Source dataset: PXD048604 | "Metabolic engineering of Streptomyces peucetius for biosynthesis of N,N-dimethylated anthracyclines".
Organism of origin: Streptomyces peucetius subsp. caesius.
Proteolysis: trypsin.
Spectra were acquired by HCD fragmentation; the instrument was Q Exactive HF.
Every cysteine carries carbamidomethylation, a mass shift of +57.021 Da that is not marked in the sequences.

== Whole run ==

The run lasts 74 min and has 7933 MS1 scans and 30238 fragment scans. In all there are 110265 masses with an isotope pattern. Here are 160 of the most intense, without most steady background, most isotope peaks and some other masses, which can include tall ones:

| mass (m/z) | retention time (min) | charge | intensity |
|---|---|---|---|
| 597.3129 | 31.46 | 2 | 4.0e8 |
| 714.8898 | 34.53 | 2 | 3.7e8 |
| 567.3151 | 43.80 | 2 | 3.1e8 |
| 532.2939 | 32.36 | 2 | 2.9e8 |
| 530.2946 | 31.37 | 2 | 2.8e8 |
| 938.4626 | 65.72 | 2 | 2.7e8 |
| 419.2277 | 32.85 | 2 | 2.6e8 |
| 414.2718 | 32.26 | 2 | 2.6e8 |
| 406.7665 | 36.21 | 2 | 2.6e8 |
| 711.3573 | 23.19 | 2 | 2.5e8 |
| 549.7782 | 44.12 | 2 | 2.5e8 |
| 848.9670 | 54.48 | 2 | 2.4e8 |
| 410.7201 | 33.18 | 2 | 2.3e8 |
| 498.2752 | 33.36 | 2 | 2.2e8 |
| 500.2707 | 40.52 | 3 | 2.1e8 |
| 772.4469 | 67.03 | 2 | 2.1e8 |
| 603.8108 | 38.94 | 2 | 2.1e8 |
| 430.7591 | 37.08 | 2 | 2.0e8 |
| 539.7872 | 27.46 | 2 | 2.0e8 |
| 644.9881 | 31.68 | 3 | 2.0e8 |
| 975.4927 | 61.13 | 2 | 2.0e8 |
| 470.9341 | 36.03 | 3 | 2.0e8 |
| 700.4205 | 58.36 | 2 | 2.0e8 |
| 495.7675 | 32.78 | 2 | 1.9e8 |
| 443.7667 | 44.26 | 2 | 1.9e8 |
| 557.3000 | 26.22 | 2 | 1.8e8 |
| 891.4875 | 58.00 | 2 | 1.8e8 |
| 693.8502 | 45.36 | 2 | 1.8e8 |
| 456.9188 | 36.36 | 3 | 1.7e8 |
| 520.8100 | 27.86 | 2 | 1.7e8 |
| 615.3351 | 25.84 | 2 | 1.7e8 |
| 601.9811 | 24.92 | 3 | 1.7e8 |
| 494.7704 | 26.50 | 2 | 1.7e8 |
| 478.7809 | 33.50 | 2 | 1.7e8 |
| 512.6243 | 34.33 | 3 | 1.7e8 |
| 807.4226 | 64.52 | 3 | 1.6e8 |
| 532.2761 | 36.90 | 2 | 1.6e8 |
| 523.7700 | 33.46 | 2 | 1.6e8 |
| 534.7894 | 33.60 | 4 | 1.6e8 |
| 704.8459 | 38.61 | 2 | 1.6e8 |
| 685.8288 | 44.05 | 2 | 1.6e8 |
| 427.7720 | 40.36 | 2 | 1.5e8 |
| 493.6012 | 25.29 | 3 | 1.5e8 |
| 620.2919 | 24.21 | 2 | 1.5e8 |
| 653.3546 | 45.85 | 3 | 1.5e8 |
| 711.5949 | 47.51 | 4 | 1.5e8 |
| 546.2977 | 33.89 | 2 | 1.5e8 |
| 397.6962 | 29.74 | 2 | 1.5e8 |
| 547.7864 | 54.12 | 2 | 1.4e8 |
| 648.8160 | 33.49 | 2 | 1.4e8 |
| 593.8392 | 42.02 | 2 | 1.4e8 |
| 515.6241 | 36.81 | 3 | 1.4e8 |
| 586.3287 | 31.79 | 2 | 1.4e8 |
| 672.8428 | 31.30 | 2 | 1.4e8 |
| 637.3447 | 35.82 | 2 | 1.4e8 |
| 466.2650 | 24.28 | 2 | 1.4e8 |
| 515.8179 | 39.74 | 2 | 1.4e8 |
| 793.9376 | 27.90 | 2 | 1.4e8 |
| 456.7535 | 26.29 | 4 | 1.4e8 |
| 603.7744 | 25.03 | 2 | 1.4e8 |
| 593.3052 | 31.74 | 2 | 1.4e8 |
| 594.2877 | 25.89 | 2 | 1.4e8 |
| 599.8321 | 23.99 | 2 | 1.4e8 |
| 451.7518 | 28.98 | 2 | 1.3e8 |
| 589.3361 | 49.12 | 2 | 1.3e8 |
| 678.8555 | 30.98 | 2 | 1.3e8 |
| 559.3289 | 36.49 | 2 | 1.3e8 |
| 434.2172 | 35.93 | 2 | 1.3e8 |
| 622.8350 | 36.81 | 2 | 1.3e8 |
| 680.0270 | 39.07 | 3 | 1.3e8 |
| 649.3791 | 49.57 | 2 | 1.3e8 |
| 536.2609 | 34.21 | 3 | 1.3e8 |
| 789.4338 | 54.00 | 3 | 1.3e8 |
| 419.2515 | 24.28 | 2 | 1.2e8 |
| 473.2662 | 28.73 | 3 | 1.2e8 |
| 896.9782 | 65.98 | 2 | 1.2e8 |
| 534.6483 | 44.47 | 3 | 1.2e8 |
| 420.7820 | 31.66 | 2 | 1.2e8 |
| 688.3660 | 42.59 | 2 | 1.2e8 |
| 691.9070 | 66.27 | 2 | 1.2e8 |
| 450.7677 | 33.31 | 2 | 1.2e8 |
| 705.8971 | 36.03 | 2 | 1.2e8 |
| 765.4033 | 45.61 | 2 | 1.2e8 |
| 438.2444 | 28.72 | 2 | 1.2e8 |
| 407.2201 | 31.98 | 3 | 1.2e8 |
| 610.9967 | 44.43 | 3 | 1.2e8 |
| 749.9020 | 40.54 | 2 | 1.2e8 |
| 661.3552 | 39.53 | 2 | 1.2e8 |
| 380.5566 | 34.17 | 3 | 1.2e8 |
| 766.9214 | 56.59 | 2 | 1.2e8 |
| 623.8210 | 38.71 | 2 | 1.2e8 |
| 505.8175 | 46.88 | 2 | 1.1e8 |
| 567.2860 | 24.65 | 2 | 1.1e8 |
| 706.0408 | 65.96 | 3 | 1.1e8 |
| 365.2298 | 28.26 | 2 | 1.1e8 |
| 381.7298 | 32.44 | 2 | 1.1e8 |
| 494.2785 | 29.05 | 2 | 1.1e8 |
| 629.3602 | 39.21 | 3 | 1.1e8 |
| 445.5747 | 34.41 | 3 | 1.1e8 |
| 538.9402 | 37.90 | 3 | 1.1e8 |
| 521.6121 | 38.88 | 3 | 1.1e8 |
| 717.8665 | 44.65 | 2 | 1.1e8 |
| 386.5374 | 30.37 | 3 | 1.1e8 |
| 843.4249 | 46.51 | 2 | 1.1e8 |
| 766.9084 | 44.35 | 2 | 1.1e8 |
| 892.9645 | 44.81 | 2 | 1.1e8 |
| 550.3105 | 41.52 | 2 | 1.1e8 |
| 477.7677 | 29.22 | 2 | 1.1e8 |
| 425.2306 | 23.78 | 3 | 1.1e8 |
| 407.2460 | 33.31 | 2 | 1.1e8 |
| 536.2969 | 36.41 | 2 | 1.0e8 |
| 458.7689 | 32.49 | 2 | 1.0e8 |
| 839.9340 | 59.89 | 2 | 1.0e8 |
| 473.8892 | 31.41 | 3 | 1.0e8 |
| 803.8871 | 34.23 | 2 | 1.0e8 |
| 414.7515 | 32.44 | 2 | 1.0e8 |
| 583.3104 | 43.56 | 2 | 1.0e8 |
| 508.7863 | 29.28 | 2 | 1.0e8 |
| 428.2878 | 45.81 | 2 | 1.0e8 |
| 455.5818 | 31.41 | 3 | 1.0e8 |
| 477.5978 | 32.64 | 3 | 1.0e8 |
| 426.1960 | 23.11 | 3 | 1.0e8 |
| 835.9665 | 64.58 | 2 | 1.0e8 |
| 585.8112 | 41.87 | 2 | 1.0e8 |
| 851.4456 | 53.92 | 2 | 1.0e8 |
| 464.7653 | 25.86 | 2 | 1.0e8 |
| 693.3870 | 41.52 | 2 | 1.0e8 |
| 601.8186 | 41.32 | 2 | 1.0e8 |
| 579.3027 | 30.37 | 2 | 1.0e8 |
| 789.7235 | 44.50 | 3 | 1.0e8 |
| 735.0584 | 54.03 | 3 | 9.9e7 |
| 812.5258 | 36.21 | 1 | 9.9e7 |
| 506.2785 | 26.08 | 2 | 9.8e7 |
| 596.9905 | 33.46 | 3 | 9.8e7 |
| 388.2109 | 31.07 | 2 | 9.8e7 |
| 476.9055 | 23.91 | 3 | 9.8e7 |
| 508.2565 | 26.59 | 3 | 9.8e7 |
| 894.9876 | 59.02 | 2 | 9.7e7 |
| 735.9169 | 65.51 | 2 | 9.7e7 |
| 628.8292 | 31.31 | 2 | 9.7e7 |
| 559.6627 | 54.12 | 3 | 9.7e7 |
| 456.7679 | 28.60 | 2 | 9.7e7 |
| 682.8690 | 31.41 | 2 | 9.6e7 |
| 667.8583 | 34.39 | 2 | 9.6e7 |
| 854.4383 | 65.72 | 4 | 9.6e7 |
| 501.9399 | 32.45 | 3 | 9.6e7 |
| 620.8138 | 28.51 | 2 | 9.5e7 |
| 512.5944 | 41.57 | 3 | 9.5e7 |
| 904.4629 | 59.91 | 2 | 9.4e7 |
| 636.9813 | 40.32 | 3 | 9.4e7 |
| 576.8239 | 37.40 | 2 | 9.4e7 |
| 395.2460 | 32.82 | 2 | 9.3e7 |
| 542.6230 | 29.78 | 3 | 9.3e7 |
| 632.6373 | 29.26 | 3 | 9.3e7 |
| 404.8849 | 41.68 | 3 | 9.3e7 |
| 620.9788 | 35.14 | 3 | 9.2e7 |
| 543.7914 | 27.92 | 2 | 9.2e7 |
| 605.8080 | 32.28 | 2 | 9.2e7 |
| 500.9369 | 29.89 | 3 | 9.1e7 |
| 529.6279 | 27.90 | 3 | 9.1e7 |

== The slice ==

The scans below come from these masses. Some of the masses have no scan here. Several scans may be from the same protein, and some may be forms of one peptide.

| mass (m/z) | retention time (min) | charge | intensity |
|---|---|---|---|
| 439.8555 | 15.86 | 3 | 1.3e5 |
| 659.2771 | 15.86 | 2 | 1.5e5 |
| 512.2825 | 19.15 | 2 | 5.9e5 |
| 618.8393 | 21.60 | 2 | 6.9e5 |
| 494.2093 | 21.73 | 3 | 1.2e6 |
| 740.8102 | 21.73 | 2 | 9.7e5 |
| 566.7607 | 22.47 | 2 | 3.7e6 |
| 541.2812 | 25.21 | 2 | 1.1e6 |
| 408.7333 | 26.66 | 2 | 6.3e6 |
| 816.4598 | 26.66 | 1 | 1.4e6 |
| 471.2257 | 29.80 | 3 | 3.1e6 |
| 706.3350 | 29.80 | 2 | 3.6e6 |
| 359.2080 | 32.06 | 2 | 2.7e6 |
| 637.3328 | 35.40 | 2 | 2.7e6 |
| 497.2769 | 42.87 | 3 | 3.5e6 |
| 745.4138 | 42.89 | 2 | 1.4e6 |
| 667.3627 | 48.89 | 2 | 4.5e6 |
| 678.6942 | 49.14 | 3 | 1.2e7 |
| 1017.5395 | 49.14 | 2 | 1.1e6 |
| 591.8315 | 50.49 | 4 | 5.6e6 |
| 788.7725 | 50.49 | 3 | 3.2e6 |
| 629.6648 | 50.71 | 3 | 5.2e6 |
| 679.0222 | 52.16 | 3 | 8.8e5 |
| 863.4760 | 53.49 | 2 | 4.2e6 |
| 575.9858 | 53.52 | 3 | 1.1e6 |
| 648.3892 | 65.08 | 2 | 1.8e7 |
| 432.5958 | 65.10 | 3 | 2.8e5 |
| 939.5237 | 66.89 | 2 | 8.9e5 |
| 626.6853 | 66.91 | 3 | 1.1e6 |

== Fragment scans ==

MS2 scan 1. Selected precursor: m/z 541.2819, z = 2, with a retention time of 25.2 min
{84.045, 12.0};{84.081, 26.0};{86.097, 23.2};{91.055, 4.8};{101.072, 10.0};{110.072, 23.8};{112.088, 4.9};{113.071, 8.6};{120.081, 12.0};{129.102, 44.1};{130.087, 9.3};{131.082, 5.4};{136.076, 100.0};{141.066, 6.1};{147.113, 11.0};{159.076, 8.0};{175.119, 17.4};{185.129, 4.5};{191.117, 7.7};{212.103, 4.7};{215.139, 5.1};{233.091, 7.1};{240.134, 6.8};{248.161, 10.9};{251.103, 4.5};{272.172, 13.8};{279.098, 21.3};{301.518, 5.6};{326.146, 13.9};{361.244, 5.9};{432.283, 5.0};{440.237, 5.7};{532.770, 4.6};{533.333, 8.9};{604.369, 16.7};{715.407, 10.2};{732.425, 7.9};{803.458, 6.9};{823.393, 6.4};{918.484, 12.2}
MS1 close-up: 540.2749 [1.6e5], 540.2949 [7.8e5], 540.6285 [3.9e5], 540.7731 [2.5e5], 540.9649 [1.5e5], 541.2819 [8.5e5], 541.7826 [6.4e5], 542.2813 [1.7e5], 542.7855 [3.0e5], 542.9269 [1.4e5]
Ions assigned: imm(Y) 136.076 | y1-H2O 129.102 | imm(K-NH3) 84.081 | imm(L/I) 86.097 | b2 279.098 | y6 604.369 | y9 918.484 | imm(Q-NH3) 84.045 | y1 147.113 | y2 248.161 | y7-NH3 715.407 | imm(Q) 101.072 | y1-NH3 130.087 | y5 533.333 | y7 732.425 | y8 803.458 | y3 361.244 | int(LT) 215.139 | y4 432.283 | precursor-NH3^2 532.770 | int(AL) 185.129 | a2 251.103
Best match: YN[Deamidated]AQATALTK, very strong
From: Pyruvate dehydrogenase (Acetyl-transferring) E1 component subunit alpha (pdhA, A0ABY6IHU1)

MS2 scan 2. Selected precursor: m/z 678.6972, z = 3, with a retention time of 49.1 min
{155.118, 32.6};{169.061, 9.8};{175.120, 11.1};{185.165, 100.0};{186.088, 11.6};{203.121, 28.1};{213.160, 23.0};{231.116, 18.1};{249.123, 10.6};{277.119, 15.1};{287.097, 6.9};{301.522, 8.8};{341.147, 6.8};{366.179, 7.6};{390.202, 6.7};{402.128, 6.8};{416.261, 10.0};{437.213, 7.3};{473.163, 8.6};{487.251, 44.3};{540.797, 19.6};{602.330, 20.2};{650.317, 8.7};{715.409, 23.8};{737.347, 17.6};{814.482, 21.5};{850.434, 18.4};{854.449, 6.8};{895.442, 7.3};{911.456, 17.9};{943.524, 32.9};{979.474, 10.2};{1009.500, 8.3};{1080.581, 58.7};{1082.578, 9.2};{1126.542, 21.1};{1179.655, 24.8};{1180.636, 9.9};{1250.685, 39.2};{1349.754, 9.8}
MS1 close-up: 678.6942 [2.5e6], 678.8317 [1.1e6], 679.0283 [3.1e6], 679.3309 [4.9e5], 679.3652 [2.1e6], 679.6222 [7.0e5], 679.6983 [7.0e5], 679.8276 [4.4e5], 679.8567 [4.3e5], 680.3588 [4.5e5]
Ions assigned: a2 185.165 | y10 1080.581 | y12 1250.685 | y9 943.524 | y11 1179.655 | y7 715.409 | b2 213.160 | y8 814.482 | y6 602.330 | y10^2 540.797 | y18^2 911.456 | y1 175.120 | y4 416.261 | y13 1349.754 | int(VHE) 366.179 | int(AVHE) 437.213 | int(DGN) 287.097 | int(DGND) 402.128
Best match: LVDGNDAVAVHEVLGEAVAR, very strong
From: Pyruvate dehydrogenase (Acetyl-transferring) E1 component subunit alpha (pdhA, A0ABY6IHU1)
Looks chimeric with: VMFELSYPNEK, 2+, precursor 678.83. Ions: b2 231.116 | y3 390.202 | y4 487.251 | y5 650.317 | y6 737.347 | y7 850.434 | y8 979.474 | y9 1126.542

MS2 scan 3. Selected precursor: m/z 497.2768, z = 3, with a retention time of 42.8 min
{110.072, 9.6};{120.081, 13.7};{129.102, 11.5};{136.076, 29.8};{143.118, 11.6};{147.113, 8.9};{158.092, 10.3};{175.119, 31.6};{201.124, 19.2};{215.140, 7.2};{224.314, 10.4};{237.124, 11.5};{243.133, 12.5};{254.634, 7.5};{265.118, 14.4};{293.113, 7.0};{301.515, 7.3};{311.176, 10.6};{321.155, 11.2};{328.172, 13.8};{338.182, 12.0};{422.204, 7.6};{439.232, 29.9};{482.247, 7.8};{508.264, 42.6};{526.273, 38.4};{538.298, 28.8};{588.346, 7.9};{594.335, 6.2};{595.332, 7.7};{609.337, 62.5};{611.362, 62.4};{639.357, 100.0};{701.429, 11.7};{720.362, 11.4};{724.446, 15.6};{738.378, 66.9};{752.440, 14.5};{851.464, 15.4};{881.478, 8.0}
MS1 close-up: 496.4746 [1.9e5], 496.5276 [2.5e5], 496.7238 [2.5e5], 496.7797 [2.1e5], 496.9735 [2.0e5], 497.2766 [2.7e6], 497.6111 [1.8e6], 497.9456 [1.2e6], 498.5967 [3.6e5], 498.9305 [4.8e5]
Ions assigned: b7 639.357 | y6 738.378 | y5 609.337 | a7 611.362 | b6-H2O 508.264 | b6 526.273 | y1 175.119 | y3 439.232 | imm(Y) 136.076 | y4 538.298 | int(VT) 201.124 | a8 724.446 | y7 851.464 | b8 752.440 | int(TY) 265.118 | b4 328.172 | int(IE) 243.133 | y2 338.182 | int(TY-CO) 237.124 | y6-H2O 720.362 | y2-NH3 321.155 | b7-H2O^2 311.176 | y1-NH3 158.092 | b9 881.478 | y3-NH3 422.204 | b6-H2O^2 254.634 | int(TL) 215.140
Best match: RGGGPTLIEAVTYR, very strong
From: Pyruvate dehydrogenase (Acetyl-transferring) E1 component subunit alpha (pdhA, A0ABY6IHU1)

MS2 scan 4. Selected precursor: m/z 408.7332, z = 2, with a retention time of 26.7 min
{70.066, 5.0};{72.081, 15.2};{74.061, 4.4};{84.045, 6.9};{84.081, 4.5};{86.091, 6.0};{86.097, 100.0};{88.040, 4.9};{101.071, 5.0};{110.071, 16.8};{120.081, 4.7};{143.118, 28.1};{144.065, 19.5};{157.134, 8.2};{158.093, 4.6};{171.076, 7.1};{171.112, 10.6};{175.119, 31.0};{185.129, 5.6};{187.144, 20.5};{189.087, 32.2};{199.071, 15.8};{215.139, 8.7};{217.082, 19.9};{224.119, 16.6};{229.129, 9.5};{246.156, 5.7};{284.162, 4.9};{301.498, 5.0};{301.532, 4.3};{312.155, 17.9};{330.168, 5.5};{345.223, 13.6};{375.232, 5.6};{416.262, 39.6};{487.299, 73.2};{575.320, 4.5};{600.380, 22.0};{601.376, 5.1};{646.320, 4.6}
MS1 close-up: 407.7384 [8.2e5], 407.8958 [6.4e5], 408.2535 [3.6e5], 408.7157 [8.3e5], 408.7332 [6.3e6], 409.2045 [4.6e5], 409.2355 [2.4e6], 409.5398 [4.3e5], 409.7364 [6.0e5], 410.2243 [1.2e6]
Ions assigned: imm(L/I) 86.097 | y5 487.299 | y4 416.262 | a2 189.087 | y1 175.119 | int(AV-CO) 143.118 | y6 600.380 | int(TL-CO) 187.144 | b2 217.082 | b3-H2O 312.155 | b2-H2O 199.071 | imm(V) 72.081 | y3 345.223 | int(AV) 171.112 | y2-NH3 229.129 | int(TL) 215.139 | int(LA-CO) 157.134 | y2 246.156 | int(LA) 185.129 | b3 330.168 | a1 88.040 | y1-NH3 158.093 | imm(T) 74.061
Best match: DTLAAVAR, very strong
From: Pyruvate dehydrogenase (Acetyl-transferring) E1 component subunit alpha (pdhA, A0ABY6IHU1)

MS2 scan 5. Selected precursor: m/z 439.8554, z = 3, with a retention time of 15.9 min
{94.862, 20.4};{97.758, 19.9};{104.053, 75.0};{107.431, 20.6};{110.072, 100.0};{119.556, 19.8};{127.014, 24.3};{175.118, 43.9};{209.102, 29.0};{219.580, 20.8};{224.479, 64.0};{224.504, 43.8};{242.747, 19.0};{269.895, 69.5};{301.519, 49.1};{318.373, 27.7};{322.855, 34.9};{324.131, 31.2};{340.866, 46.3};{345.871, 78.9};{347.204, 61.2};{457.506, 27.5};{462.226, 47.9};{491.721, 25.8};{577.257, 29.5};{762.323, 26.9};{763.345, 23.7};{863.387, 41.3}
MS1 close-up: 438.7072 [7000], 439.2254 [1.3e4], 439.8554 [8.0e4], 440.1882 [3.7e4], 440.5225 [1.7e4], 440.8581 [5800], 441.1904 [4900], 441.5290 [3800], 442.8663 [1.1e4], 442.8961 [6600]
Ions assigned: imm(H) 110.072 | imm(M) 104.053 | y3 347.204 | y4 462.226 | y1 175.118 | y8 863.387 | int(DAH) 324.131 | y5 577.257 | int(AH) 209.102 | y7 762.323 | y9-H2O^2 491.721
Best match: MDAHTNADDATR, very strong
From: Pyruvate dehydrogenase (Acetyl-transferring) E1 component subunit alpha (pdhA, A0ABY6IHU1)

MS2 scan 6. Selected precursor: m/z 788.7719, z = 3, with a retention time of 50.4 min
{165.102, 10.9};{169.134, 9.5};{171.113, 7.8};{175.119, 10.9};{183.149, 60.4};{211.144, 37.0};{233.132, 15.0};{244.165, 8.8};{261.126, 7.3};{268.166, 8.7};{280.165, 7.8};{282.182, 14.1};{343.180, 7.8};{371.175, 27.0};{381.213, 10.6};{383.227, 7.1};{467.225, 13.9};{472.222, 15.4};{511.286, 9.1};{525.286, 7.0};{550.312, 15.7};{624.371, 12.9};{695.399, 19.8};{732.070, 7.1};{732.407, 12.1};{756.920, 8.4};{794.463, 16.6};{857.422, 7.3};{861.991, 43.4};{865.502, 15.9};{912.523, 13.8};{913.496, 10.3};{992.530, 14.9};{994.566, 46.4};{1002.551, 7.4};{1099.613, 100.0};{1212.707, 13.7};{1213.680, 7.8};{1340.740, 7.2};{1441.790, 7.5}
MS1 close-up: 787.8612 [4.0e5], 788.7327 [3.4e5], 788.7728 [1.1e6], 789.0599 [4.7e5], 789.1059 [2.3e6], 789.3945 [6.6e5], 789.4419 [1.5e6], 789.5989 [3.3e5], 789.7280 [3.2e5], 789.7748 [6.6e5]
Ions assigned: y11 1099.613 | int(PL-CO) 183.149 | y17^2 861.991 | int(PL) 211.144 | int(PLC) 371.175 | y7 695.399 | y8 794.463 | y9 865.502 | y11^2 550.312 | int(PLCT) 472.222 | y19^2 992.530 | int(APL) 282.182 | y18^2 912.523 | y12 1212.707 | int(PLATQL) 624.371 | y21^3 iso1 732.407 | y1 175.119 | int(PLATQ) 511.286 | b3 268.166 | y15^2 756.920 | b2 171.113 | y14 1441.790 | y10 1002.551 | y13 1340.740 | y21^3 732.070 | int(TPLA) 383.227 | y5 525.286
Best match: VAPLCTPLATQLPHAVGLAHAAR, very strong
From: Pyruvate dehydrogenase (Acetyl-transferring) E1 component subunit alpha (pdhA, A0ABY6IHU1)

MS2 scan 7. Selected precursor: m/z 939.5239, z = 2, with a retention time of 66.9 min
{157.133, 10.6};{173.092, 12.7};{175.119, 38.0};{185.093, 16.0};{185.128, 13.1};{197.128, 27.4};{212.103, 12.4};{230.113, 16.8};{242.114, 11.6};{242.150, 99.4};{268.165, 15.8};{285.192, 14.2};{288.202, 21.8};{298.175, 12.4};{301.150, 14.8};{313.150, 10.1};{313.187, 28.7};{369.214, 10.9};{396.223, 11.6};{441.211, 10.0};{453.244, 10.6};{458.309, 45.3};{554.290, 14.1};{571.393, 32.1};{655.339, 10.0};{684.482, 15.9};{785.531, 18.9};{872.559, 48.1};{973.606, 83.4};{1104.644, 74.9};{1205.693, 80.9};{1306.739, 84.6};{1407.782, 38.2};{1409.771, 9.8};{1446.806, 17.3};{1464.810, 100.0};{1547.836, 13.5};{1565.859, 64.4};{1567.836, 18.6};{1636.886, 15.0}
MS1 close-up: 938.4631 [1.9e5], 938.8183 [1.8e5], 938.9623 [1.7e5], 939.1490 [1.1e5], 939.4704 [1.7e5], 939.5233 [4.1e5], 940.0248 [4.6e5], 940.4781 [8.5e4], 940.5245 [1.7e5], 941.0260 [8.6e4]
Ions assigned: y14 1464.810 | b3 242.150 | y12 1306.739 | y9 973.606 | y11 1205.693 | y10 1104.644 | y15 1565.859 | y8 872.559 | y4 458.309 | y13 1407.782 | y1 175.119 | y5 571.393 | b4 313.187 | y2 288.202 | y7 785.531 | y14-H2O 1446.806 | int(ATG) 230.113 | y6 684.482 | y16 1636.886 | a4 285.192 | b7-H2O 554.290 | y15-H2O 1547.836 | int(AL) 185.128 | int(AT) 173.092 | int(ATG-H2O) 212.103 | b5-H2O 396.223 | int(AL-CO) 157.133 | b6-H2O 453.244 | b8-H2O 655.339
Best match: GALATGTTTMTSTLLGLLR, very strong

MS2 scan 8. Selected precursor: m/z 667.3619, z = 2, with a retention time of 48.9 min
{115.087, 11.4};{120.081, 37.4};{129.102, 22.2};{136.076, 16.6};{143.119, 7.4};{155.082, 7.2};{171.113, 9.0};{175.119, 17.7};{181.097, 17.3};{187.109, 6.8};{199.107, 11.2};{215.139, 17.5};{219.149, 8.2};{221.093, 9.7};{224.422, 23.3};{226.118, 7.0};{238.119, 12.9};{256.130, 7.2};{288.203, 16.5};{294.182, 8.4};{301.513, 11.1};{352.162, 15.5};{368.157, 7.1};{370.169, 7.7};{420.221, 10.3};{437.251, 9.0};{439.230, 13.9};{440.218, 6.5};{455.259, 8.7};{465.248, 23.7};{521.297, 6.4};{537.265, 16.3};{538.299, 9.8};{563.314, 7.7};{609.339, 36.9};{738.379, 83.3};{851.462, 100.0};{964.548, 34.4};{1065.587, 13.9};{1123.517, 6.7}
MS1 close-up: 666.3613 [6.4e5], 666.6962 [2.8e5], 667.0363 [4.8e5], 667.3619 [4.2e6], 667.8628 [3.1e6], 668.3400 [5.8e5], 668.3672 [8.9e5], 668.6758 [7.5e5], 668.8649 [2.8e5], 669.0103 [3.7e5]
Relative to scan 3, this peptide measures about 156.10 Da lighter. The peaks in common include scan 3's y1, y3, y4, y5, y6 and y7. Shifted by that mass: that scan's b6 to 370.169 (b5 here).
Ions assigned: y7 851.462 | y6 738.379 | y5 609.339 | y8 964.548 | b6-H2O 465.248 | y1 175.119 | int(TL) 215.139 | int(PT-H2O) 181.097 | imm(Y) 136.076 | b5-H2O 352.162 | y3 439.230 | y9 1065.587 | int(GPT-H2O) 238.119 | int(PT) 199.107 | y4 538.299 | int(AV) 171.113 | b5 370.169 | int(AV-CO) 143.119 | int(GP) 155.082 | int(GPT) 256.130
Best match: GGGPTLIEAVTYR, very strong
From: Pyruvate dehydrogenase (Acetyl-transferring) E1 component subunit alpha (pdhA, A0ABY6IHU1)

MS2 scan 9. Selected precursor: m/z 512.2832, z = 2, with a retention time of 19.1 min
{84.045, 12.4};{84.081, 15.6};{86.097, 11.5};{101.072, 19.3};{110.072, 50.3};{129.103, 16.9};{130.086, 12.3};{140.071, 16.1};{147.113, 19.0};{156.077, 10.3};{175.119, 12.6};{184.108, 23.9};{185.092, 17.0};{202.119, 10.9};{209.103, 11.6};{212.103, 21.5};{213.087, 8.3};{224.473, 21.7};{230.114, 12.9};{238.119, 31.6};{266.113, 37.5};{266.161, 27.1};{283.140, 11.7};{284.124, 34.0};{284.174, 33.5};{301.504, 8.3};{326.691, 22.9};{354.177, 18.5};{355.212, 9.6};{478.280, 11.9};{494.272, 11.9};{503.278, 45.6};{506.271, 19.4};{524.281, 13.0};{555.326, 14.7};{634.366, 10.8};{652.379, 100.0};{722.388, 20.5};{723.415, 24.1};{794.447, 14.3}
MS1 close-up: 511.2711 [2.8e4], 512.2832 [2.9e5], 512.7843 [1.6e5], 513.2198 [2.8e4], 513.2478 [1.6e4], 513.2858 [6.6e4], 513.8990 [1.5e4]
Ions assigned: y6 652.379 | imm(H) 110.072 | precursor-H2O^2 503.278 | b3-NH3 284.124 | y2 284.174 | y2-H2O 266.161 | y7 723.415 | y6^2 326.691 | b2-H2O 212.103 | b8-H2O 722.388 | int(PSLAH) 506.271 | a1 101.072 | y1 147.113 | b4-H2O 354.177 | int(PS) 185.092 | y1-H2O 129.103 | imm(K-NH3) 84.081 | y5 555.326 | y8 794.447 | b2 230.114 | imm(Q-NH3) 84.045 | y1-NH3 130.086 | b3-H2O 283.140 | int(AH) 209.103 | imm(L/I) 86.097 | a2 202.119 | y6-H2O 634.366 | y3 355.212 | b2-NH3 213.087
Best match: QTAAPSLAHK, very strong
From: Pyruvate dehydrogenase (Acetyl-transferring) E1 component subunit alpha (pdhA, A0ABY6IHU1)

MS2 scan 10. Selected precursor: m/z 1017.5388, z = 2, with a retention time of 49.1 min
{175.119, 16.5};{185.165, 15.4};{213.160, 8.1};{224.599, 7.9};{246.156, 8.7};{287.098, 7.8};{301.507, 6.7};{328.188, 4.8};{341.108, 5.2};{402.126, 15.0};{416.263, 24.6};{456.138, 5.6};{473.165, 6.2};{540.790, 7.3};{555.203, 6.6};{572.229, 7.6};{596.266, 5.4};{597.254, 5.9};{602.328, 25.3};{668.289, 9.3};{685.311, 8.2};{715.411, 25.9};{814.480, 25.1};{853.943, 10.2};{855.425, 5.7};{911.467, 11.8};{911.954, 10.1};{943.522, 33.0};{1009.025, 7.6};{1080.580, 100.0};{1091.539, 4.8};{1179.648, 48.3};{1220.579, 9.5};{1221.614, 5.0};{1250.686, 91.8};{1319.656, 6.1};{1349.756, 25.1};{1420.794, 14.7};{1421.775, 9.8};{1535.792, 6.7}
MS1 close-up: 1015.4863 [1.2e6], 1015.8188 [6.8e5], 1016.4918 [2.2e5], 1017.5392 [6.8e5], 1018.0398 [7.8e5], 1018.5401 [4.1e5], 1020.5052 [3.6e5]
The same neutral mass as scan 2, in a different charge state and at about the same time. Recurring here: that scan's y8, y9, y10, y10^2, y11, y12, y13 and y18^2.
Ions assigned: y10 1080.580 | y12 1250.686 | y11 1179.648 | y9 943.522 | y7 715.411 | y6 602.328 | y8 814.480 | y13 1349.756 | y4 416.263 | y1 175.119 | a2 185.165 | int(DGND) 402.126 | y14 1420.794 | y18^2 911.467 | y17^2 853.943 | b12 1220.579 | b7-NH3 668.289 | y2 246.156 | b7 685.311 | b2 213.160 | int(DGN) 287.098 | precursor-NH3^2 1009.025 | y10^2 540.790 | b13 1319.656 | b6-NH3 597.254 | b9 855.425 | b6-H2O 596.266 | b11 1091.539 | b3 328.188
Best match: LVDGNDAVAVHEVLGEAVAR, very strong
From: Pyruvate dehydrogenase (Acetyl-transferring) E1 component subunit alpha (pdhA, A0ABY6IHU1)

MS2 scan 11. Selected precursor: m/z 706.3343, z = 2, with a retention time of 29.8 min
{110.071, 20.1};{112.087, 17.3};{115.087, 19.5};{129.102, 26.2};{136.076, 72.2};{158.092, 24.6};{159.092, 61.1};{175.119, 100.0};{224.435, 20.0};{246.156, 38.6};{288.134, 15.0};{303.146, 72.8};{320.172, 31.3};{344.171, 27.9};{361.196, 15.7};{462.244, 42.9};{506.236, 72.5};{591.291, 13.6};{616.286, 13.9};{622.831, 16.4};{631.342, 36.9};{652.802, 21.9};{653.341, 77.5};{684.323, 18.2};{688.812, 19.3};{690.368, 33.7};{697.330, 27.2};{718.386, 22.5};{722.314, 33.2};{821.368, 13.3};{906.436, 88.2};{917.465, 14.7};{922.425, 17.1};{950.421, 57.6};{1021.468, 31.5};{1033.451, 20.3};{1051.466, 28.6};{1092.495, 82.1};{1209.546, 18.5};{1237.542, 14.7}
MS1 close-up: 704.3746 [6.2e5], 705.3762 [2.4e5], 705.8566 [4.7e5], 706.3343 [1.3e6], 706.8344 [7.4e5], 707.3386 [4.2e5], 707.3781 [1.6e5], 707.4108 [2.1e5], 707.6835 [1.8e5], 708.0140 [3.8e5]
Ions assigned: y1 175.119 | y7 906.436 | y9 1092.495 | b2-NH3 303.146 | b4 506.236 | imm(Y) 136.076 | imm(W) 159.092 | b8 950.421 | y3 462.244 | y5 690.368 | b6 722.314 | y8 1021.468 | b2 320.172 | b9 1051.466 | y2-NH3 344.171 | precursor-H2O^2 697.330 | y1-NH3 158.092 | b9-H2O 1033.451 | a10 1209.546 | imm(R-NH3) 112.087 | a8 922.425 | y2 361.196 | b5-H2O^2 288.134 | b10 1237.542 | y10-NH3^2 616.286 | y4 591.291 | b7 821.368
Best match: YRADSEVETWR, very strong
From: Pyruvate dehydrogenase (Acetyl-transferring) E1 component subunit alpha (pdhA, A0ABY6IHU1)

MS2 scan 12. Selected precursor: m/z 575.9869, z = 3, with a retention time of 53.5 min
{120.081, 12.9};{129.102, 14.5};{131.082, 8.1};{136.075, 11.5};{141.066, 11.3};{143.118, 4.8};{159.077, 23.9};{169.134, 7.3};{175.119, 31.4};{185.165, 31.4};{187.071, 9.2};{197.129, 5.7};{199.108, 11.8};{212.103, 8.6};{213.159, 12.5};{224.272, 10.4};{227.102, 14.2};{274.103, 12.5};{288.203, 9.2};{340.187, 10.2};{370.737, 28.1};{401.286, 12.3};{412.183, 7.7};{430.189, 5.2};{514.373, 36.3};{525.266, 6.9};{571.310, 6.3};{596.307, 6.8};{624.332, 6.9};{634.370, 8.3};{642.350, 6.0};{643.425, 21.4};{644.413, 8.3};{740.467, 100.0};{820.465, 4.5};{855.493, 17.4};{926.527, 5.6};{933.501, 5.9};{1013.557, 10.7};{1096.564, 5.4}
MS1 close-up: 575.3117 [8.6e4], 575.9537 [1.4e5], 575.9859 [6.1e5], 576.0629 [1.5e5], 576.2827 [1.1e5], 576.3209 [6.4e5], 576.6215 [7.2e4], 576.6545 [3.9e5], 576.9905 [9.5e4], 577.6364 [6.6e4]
Ions assigned: y6 740.467 | y4 514.373 | y1 175.119 | a2 185.165 | y6^2 370.737 | int(GT) 159.077 | y5 643.425 | y7 855.493 | int(PE) 227.102 | int(SAD) 274.103 | b2 213.159 | y3 401.286 | int(PE-CO) 199.108 | int(GT-H2O) 141.066 | y9 1013.557 | int(PEL) 340.187 | int(AD) 187.071 | y2 288.203 | int(GT-CO) 131.082 | b7-H2O 624.332 | b6 571.310 | b7 642.350 | y8 926.527
Best match: VLGTEAAASADPELLLR, very strong
From: Pyruvate dehydrogenase (Acetyl-transferring) E1 component subunit alpha (pdhA, A0ABY6IHU1)

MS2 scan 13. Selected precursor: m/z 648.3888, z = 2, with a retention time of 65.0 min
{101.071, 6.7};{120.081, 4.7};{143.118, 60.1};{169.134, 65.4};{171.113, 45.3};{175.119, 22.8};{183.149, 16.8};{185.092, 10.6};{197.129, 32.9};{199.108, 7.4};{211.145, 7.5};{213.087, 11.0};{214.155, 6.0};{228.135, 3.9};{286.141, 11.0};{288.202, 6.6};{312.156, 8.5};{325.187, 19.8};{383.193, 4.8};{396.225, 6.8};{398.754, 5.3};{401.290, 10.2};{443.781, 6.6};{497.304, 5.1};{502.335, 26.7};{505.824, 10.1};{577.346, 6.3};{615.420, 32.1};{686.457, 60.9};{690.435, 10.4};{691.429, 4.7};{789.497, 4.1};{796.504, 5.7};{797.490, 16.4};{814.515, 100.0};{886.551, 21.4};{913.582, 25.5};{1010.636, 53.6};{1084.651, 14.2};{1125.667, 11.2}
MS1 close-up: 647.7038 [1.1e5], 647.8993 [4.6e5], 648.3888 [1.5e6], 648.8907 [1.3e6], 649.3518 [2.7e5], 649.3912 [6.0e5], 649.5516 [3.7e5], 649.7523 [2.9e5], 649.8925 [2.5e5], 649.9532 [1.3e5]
Ions assigned: y7 814.515 | int(PV-CO) 169.134 | y6 686.457 | a2 143.118 | y9 1010.636 | b2 171.113 | int(PV) 197.129 | y5 615.420 | y4 502.335 | y8 913.582 | y1 175.119 | int(PVQ) 325.187 | y7-NH3 797.490 | y10 1125.667 | b3 286.141 | int(DP) 213.087 | int(DP-CO) 185.092 | y3 401.290 | y9^2 505.824 | int(DPV) 312.156 | int(PVQA) 396.225 | imm(Q) 101.071 | y2 288.202 | y7-H2O 796.504 | y7-H2O^2 398.754 | y9-NH3^2 497.304 | b4 383.193 | int(VQ) 228.135
Best match: GLDPVQALTLLR, very strong
From: Pyruvate dehydrogenase (Acetyl-transferring) E1 component subunit alpha (pdhA, A0ABY6IHU1)

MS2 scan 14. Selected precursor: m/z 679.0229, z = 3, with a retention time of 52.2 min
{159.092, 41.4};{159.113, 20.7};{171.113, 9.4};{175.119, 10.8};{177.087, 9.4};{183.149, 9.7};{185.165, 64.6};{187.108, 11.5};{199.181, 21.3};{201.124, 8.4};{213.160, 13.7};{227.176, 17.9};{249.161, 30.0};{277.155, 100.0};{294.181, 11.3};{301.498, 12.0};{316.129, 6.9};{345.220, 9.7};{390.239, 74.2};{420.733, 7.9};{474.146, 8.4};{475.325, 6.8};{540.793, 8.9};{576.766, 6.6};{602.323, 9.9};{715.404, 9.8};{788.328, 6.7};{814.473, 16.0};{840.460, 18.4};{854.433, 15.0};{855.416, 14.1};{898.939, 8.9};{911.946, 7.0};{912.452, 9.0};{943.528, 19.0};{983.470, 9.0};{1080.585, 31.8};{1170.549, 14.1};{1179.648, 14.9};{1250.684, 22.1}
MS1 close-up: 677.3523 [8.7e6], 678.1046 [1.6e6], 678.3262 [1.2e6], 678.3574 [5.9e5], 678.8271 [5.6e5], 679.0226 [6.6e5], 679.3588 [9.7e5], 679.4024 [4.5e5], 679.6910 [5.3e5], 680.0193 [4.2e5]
Compared with scan 2, this peptide measures about 0.98 Da heavier. Shared peaks include scan 2's y6, y7, y8, y9, y10, y10^2, y11 and y12. Shifted by that mass, divided by the ion's charge: that scan's y18^2 to 911.946.
Ions assigned: a2 185.165 | y10 1080.585 | y12 1250.684 | y9 943.528 | y8 814.473 | y17^2 854.433 | y11 1179.648 | b2 213.160 | y1 175.119 | y6 602.323 | y7 715.404 | y3 345.220 | y18^2 iso1 912.452 | y10^2 540.793 | y18^2 911.946
Best match: LVDGN[Deamidated]DAVAVHEVLGEAVAR, strong
From: Pyruvate dehydrogenase (Acetyl-transferring) E1 component subunit alpha (pdhA, A0ABY6IHU1)

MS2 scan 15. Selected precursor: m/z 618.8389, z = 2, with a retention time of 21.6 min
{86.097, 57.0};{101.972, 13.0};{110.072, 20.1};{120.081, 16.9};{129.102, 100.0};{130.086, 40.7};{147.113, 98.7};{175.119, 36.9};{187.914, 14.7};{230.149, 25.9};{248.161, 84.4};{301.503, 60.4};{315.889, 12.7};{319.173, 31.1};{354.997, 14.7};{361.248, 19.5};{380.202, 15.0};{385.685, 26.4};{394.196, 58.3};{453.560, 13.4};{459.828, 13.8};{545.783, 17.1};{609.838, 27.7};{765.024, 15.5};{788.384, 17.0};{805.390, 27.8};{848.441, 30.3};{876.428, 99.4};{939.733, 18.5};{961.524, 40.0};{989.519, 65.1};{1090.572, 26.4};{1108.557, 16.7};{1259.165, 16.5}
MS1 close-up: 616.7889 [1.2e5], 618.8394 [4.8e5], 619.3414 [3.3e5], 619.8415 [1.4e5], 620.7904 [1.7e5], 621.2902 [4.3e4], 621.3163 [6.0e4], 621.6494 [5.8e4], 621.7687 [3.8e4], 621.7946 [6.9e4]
Against scan 1, the neutral mass is about 155.11 Da heavier. The peaks in common include that scan's y1, y2 and y3.
Ions assigned: y1-H2O 129.102 | b8 876.428 | y1 147.113 | y2 248.161 | b9 989.519 | b7-H2O^2 394.196 | imm(L/I) 86.097 | y1-NH3 130.086 | a9 961.524 | a8 848.441 | b7 805.390 | precursor-H2O^2 609.838 | b10 1090.572 | y2-H2O 230.149 | y3 361.248 | b10^2 545.783 | b7-NH3 788.384
Best match: RYNAQATALTK, strong
From: Pyruvate dehydrogenase (Acetyl-transferring) E1 component subunit alpha (pdhA, A0ABY6IHU1)

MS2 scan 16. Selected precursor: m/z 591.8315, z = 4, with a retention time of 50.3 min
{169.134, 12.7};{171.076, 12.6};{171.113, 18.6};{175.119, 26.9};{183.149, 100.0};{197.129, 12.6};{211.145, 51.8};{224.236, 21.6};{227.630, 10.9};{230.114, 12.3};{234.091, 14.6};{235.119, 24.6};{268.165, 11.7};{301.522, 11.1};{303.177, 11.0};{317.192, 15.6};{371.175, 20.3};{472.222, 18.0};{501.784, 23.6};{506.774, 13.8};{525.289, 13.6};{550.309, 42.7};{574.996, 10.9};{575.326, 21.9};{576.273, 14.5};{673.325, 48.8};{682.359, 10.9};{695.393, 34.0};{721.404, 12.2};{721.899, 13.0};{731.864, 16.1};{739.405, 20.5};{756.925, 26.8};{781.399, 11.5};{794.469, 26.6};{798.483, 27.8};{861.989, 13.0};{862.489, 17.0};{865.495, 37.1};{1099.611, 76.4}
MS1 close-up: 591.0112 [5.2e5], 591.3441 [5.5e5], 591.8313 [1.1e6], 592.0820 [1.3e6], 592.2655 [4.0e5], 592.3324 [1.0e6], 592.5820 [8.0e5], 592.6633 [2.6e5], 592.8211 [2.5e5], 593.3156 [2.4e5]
The same neutral mass as scan 6, at another charge and at about the same time. The peaks in common include that scan's y5, y7, y8, y9, y11, y11^2, y15^2 and y17^2.
Ions assigned: int(PL-CO) 183.149 | y11 1099.611 | int(PL) 211.145 | y11^2 550.309 | y9 865.495 | y7 695.393 | y1 175.119 | y15^2 756.925 | y8 794.469 | int(PH) 235.119 | y10^2 501.784 | int(PHAVGL) 575.326 | int(PLC) 371.175 | b2 171.113 | int(PLCT) 472.222 | y17^2 iso1 862.489 | y3 317.192 | y5 525.289 | y17^2 861.989 | int(TQ) 230.114 | y14^2 721.404 | b3 268.165 | y4^2 227.630 | y17^3 574.996 | int(PLCTPL) 682.359
Best match: VAPLCTPLATQLPHAVGLAHAAR, very strong
From: Pyruvate dehydrogenase (Acetyl-transferring) E1 component subunit alpha (pdhA, A0ABY6IHU1)

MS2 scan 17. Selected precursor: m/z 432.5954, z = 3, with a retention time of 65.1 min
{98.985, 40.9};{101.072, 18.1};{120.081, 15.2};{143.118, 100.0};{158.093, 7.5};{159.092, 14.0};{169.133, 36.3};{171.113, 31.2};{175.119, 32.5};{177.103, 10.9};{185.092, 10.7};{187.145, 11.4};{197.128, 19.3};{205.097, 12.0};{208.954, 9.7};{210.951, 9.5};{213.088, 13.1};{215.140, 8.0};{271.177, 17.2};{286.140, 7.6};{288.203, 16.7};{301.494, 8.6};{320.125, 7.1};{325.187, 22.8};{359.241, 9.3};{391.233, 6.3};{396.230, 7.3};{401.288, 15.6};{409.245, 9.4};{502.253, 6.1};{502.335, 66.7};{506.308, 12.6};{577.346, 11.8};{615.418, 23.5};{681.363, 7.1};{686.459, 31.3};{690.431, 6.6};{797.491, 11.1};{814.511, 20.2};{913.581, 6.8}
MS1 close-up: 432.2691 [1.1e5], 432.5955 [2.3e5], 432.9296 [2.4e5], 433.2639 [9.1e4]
Same neutral mass as scan 13, in a different charge state and at about the same time. Shared peaks include scan 13's y1, y2, y3, y4, y5, y6, y7 and y8.
Ions assigned: a2 143.118 | y4 502.335 | int(PV-CO) 169.133 | y1 175.119 | y6 686.459 | b2 171.113 | y5 615.418 | int(PVQ) 325.187 | y7 814.511 | int(PV) 197.128 | imm(Q) 101.072 | y2-NH3 271.177 | y2 288.203 | y3 401.288 | int(DP) 213.088 | int(LT-CO) 187.145 | y7-NH3 797.491 | int(DP-CO) 185.092 | int(LT) 215.140 | b3 286.140 | y1-NH3 158.093 | b7 681.363 | y8 913.581
Best match: GLDPVQALTLLR, very strong
From: Pyruvate dehydrogenase (Acetyl-transferring) E1 component subunit alpha (pdhA, A0ABY6IHU1)

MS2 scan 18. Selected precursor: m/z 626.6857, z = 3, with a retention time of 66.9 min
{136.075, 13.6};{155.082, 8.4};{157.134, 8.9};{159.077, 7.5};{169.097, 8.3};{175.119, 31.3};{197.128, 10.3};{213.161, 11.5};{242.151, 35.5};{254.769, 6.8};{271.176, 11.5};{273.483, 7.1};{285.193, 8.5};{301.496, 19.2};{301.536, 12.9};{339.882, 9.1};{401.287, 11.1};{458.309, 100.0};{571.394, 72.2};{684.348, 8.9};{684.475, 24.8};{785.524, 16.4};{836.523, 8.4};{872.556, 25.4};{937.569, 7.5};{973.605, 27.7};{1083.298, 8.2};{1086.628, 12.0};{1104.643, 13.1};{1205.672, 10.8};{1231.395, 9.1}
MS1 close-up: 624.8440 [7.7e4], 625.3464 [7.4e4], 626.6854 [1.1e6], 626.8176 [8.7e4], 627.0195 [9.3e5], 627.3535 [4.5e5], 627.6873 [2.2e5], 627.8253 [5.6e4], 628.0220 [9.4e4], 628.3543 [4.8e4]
The same neutral mass as scan 7, at another charge and at about the same time. Recurring here: that scan's y1, y4, y5, y6, y7, y8, y9 and y10.
Ions assigned: y4 458.309 | y5 571.394 | b3 242.151 | y1 175.119 | y9 973.605 | y8 872.556 | y6 684.475 | y7 785.524 | y10 1104.643 | y10-H2O 1086.628 | y2-NH3 271.176 | y3 401.287 | int(TG) 159.077
Best match: GALATGTTTMTSTLLGLLR, very strong

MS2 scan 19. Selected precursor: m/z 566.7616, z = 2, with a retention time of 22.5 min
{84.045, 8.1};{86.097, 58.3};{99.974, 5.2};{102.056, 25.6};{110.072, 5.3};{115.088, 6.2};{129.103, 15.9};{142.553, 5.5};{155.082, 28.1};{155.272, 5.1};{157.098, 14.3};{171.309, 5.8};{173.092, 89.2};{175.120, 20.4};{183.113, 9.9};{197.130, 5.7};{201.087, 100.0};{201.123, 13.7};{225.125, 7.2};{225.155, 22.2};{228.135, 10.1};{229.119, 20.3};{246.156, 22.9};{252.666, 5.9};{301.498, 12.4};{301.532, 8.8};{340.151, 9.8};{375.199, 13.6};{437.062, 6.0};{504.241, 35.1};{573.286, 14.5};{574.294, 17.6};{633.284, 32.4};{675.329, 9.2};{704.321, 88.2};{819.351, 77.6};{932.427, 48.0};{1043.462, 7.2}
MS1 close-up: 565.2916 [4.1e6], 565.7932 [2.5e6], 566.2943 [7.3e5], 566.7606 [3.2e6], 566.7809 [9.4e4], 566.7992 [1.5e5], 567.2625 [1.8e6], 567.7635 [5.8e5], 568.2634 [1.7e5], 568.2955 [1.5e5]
Ions assigned: b2 201.087 | a2 173.092 | y6 704.321 | y7 819.351 | imm(L/I) 86.097 | y8 932.427 | y4 504.241 | y5 633.284 | imm(E) 102.056 | y2 246.156 | y1 175.120 | int(LD) 229.119 | int(LD-CO) 201.123 | y3 375.199 | imm(E-H2O) 84.045 | y9-H2O 1043.462
Best match: AELDAEEEAR, very strong
From: Pyruvate dehydrogenase (Acetyl-transferring) E1 component subunit alpha (pdhA, A0ABY6IHU1)

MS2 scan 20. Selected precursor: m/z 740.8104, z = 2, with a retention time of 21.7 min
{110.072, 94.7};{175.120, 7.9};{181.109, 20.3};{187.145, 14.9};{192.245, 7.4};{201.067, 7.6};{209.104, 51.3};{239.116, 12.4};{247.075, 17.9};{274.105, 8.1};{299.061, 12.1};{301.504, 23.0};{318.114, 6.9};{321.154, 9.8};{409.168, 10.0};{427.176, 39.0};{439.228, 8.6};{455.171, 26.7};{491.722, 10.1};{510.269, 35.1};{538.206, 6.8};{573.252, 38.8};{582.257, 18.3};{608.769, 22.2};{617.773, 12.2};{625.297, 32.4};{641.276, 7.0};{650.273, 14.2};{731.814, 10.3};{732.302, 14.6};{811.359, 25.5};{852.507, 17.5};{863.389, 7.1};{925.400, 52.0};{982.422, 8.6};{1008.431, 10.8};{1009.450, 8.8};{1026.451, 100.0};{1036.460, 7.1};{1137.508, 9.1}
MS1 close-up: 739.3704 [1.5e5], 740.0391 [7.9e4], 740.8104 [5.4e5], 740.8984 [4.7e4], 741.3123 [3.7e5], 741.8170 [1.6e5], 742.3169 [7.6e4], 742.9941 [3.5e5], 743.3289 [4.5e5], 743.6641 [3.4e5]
Against scan 5, this peptide measures about 163.06 Da heavier. Shifted by that mass: scan 5's y3 to 510.269 (y4 here), y4 to 625.297 (y5 here), y7 to 925.400 (y8 here), y8 to 1026.451 (y9 here).
Ions assigned: y9 1026.451 | imm(H) 110.072 | y8 925.400 | int(AH) 209.104 | a4 427.176 | y10-H2O^2 573.252 | y4 510.269 | y5 625.297 | b4 455.171 | y7 811.359 | y11-H2O^2 608.769 | int(AH-CO) 181.109 | y10^2 582.257 | b2 247.075 | precursor-NH3^2 732.302 | b12^2 650.273 | int(HT) 239.116 | y11^2 617.773 | y9-H2O 1008.431 | precursor-H2O^2 731.814 | y2-NH3 321.154 | y3 439.228 | b12-H2O^2 641.276 | b3 318.114 | b5-H2O 538.206
Best match: MDAHTNADDATRY, very strong
From: Pyruvate dehydrogenase (Acetyl-transferring) E1 component subunit alpha (pdhA, A0ABY6IHU1)

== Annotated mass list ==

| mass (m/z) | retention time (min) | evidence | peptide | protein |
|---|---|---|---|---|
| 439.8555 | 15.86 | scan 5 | MDAHTNADDATR | pdhA |
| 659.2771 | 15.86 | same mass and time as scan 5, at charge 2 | MDAHTNADDATR | pdhA |
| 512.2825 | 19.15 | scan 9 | QTAAPSLAHK | pdhA |
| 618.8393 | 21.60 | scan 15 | RYNAQATALTK | pdhA |
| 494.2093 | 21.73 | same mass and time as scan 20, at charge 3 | MDAHTNADDATRY | pdhA |
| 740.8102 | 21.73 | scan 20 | MDAHTNADDATRY | pdhA |
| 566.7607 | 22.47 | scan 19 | AELDAEEEAR | pdhA |
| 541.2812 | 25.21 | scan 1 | YN[Deamidated]AQATALTK | pdhA |
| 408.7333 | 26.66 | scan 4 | DTLAAVAR | pdhA |
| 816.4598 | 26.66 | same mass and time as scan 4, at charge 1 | DTLAAVAR | pdhA |
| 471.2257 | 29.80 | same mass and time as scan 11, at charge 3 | YRADSEVETWR | pdhA |
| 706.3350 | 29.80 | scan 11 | YRADSEVETWR | pdhA |
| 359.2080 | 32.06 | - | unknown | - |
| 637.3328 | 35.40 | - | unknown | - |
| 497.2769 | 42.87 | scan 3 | RGGGPTLIEAVTYR | pdhA |
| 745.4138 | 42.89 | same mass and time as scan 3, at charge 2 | RGGGPTLIEAVTYR | pdhA |
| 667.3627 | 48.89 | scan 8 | GGGPTLIEAVTYR | pdhA |
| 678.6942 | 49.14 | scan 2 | LVDGNDAVAVHEVLGEAVAR | pdhA |
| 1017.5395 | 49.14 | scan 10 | LVDGNDAVAVHEVLGEAVAR | pdhA |
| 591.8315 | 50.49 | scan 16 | VAPLCTPLATQLPHAVGLAHAAR | pdhA |
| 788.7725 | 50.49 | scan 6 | VAPLCTPLATQLPHAVGLAHAAR | pdhA |
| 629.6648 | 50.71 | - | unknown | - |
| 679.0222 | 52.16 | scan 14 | LVDGN[Deamidated]DAVAVHEVLGEAVAR | pdhA |
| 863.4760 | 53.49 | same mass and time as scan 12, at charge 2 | VLGTEAAASADPELLLR | pdhA |
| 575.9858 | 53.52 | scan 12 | VLGTEAAASADPELLLR | pdhA |
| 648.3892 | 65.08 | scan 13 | GLDPVQALTLLR | pdhA |
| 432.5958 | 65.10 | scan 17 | GLDPVQALTLLR | pdhA |
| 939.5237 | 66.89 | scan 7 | GALATGTTTMTSTLLGLLR | - |
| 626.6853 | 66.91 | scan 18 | GALATGTTTMTSTLLGLLR | - |

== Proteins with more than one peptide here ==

- Scans 1, 2, 3, 4, 5, 6, 8, 9, 10, 11, 12, 13, 14, 15, 16, 17, 19 and 20: 14 peptides of Pyruvate dehydrogenase (Acetyl-transferring) E1 component subunit alpha (pdhA, A0ABY6IHU1). These scans cover residues 40-56, 66-76, 112-131, 145-167, 221-230, 240-259, 262-298 and 371-380 of its 380 residues.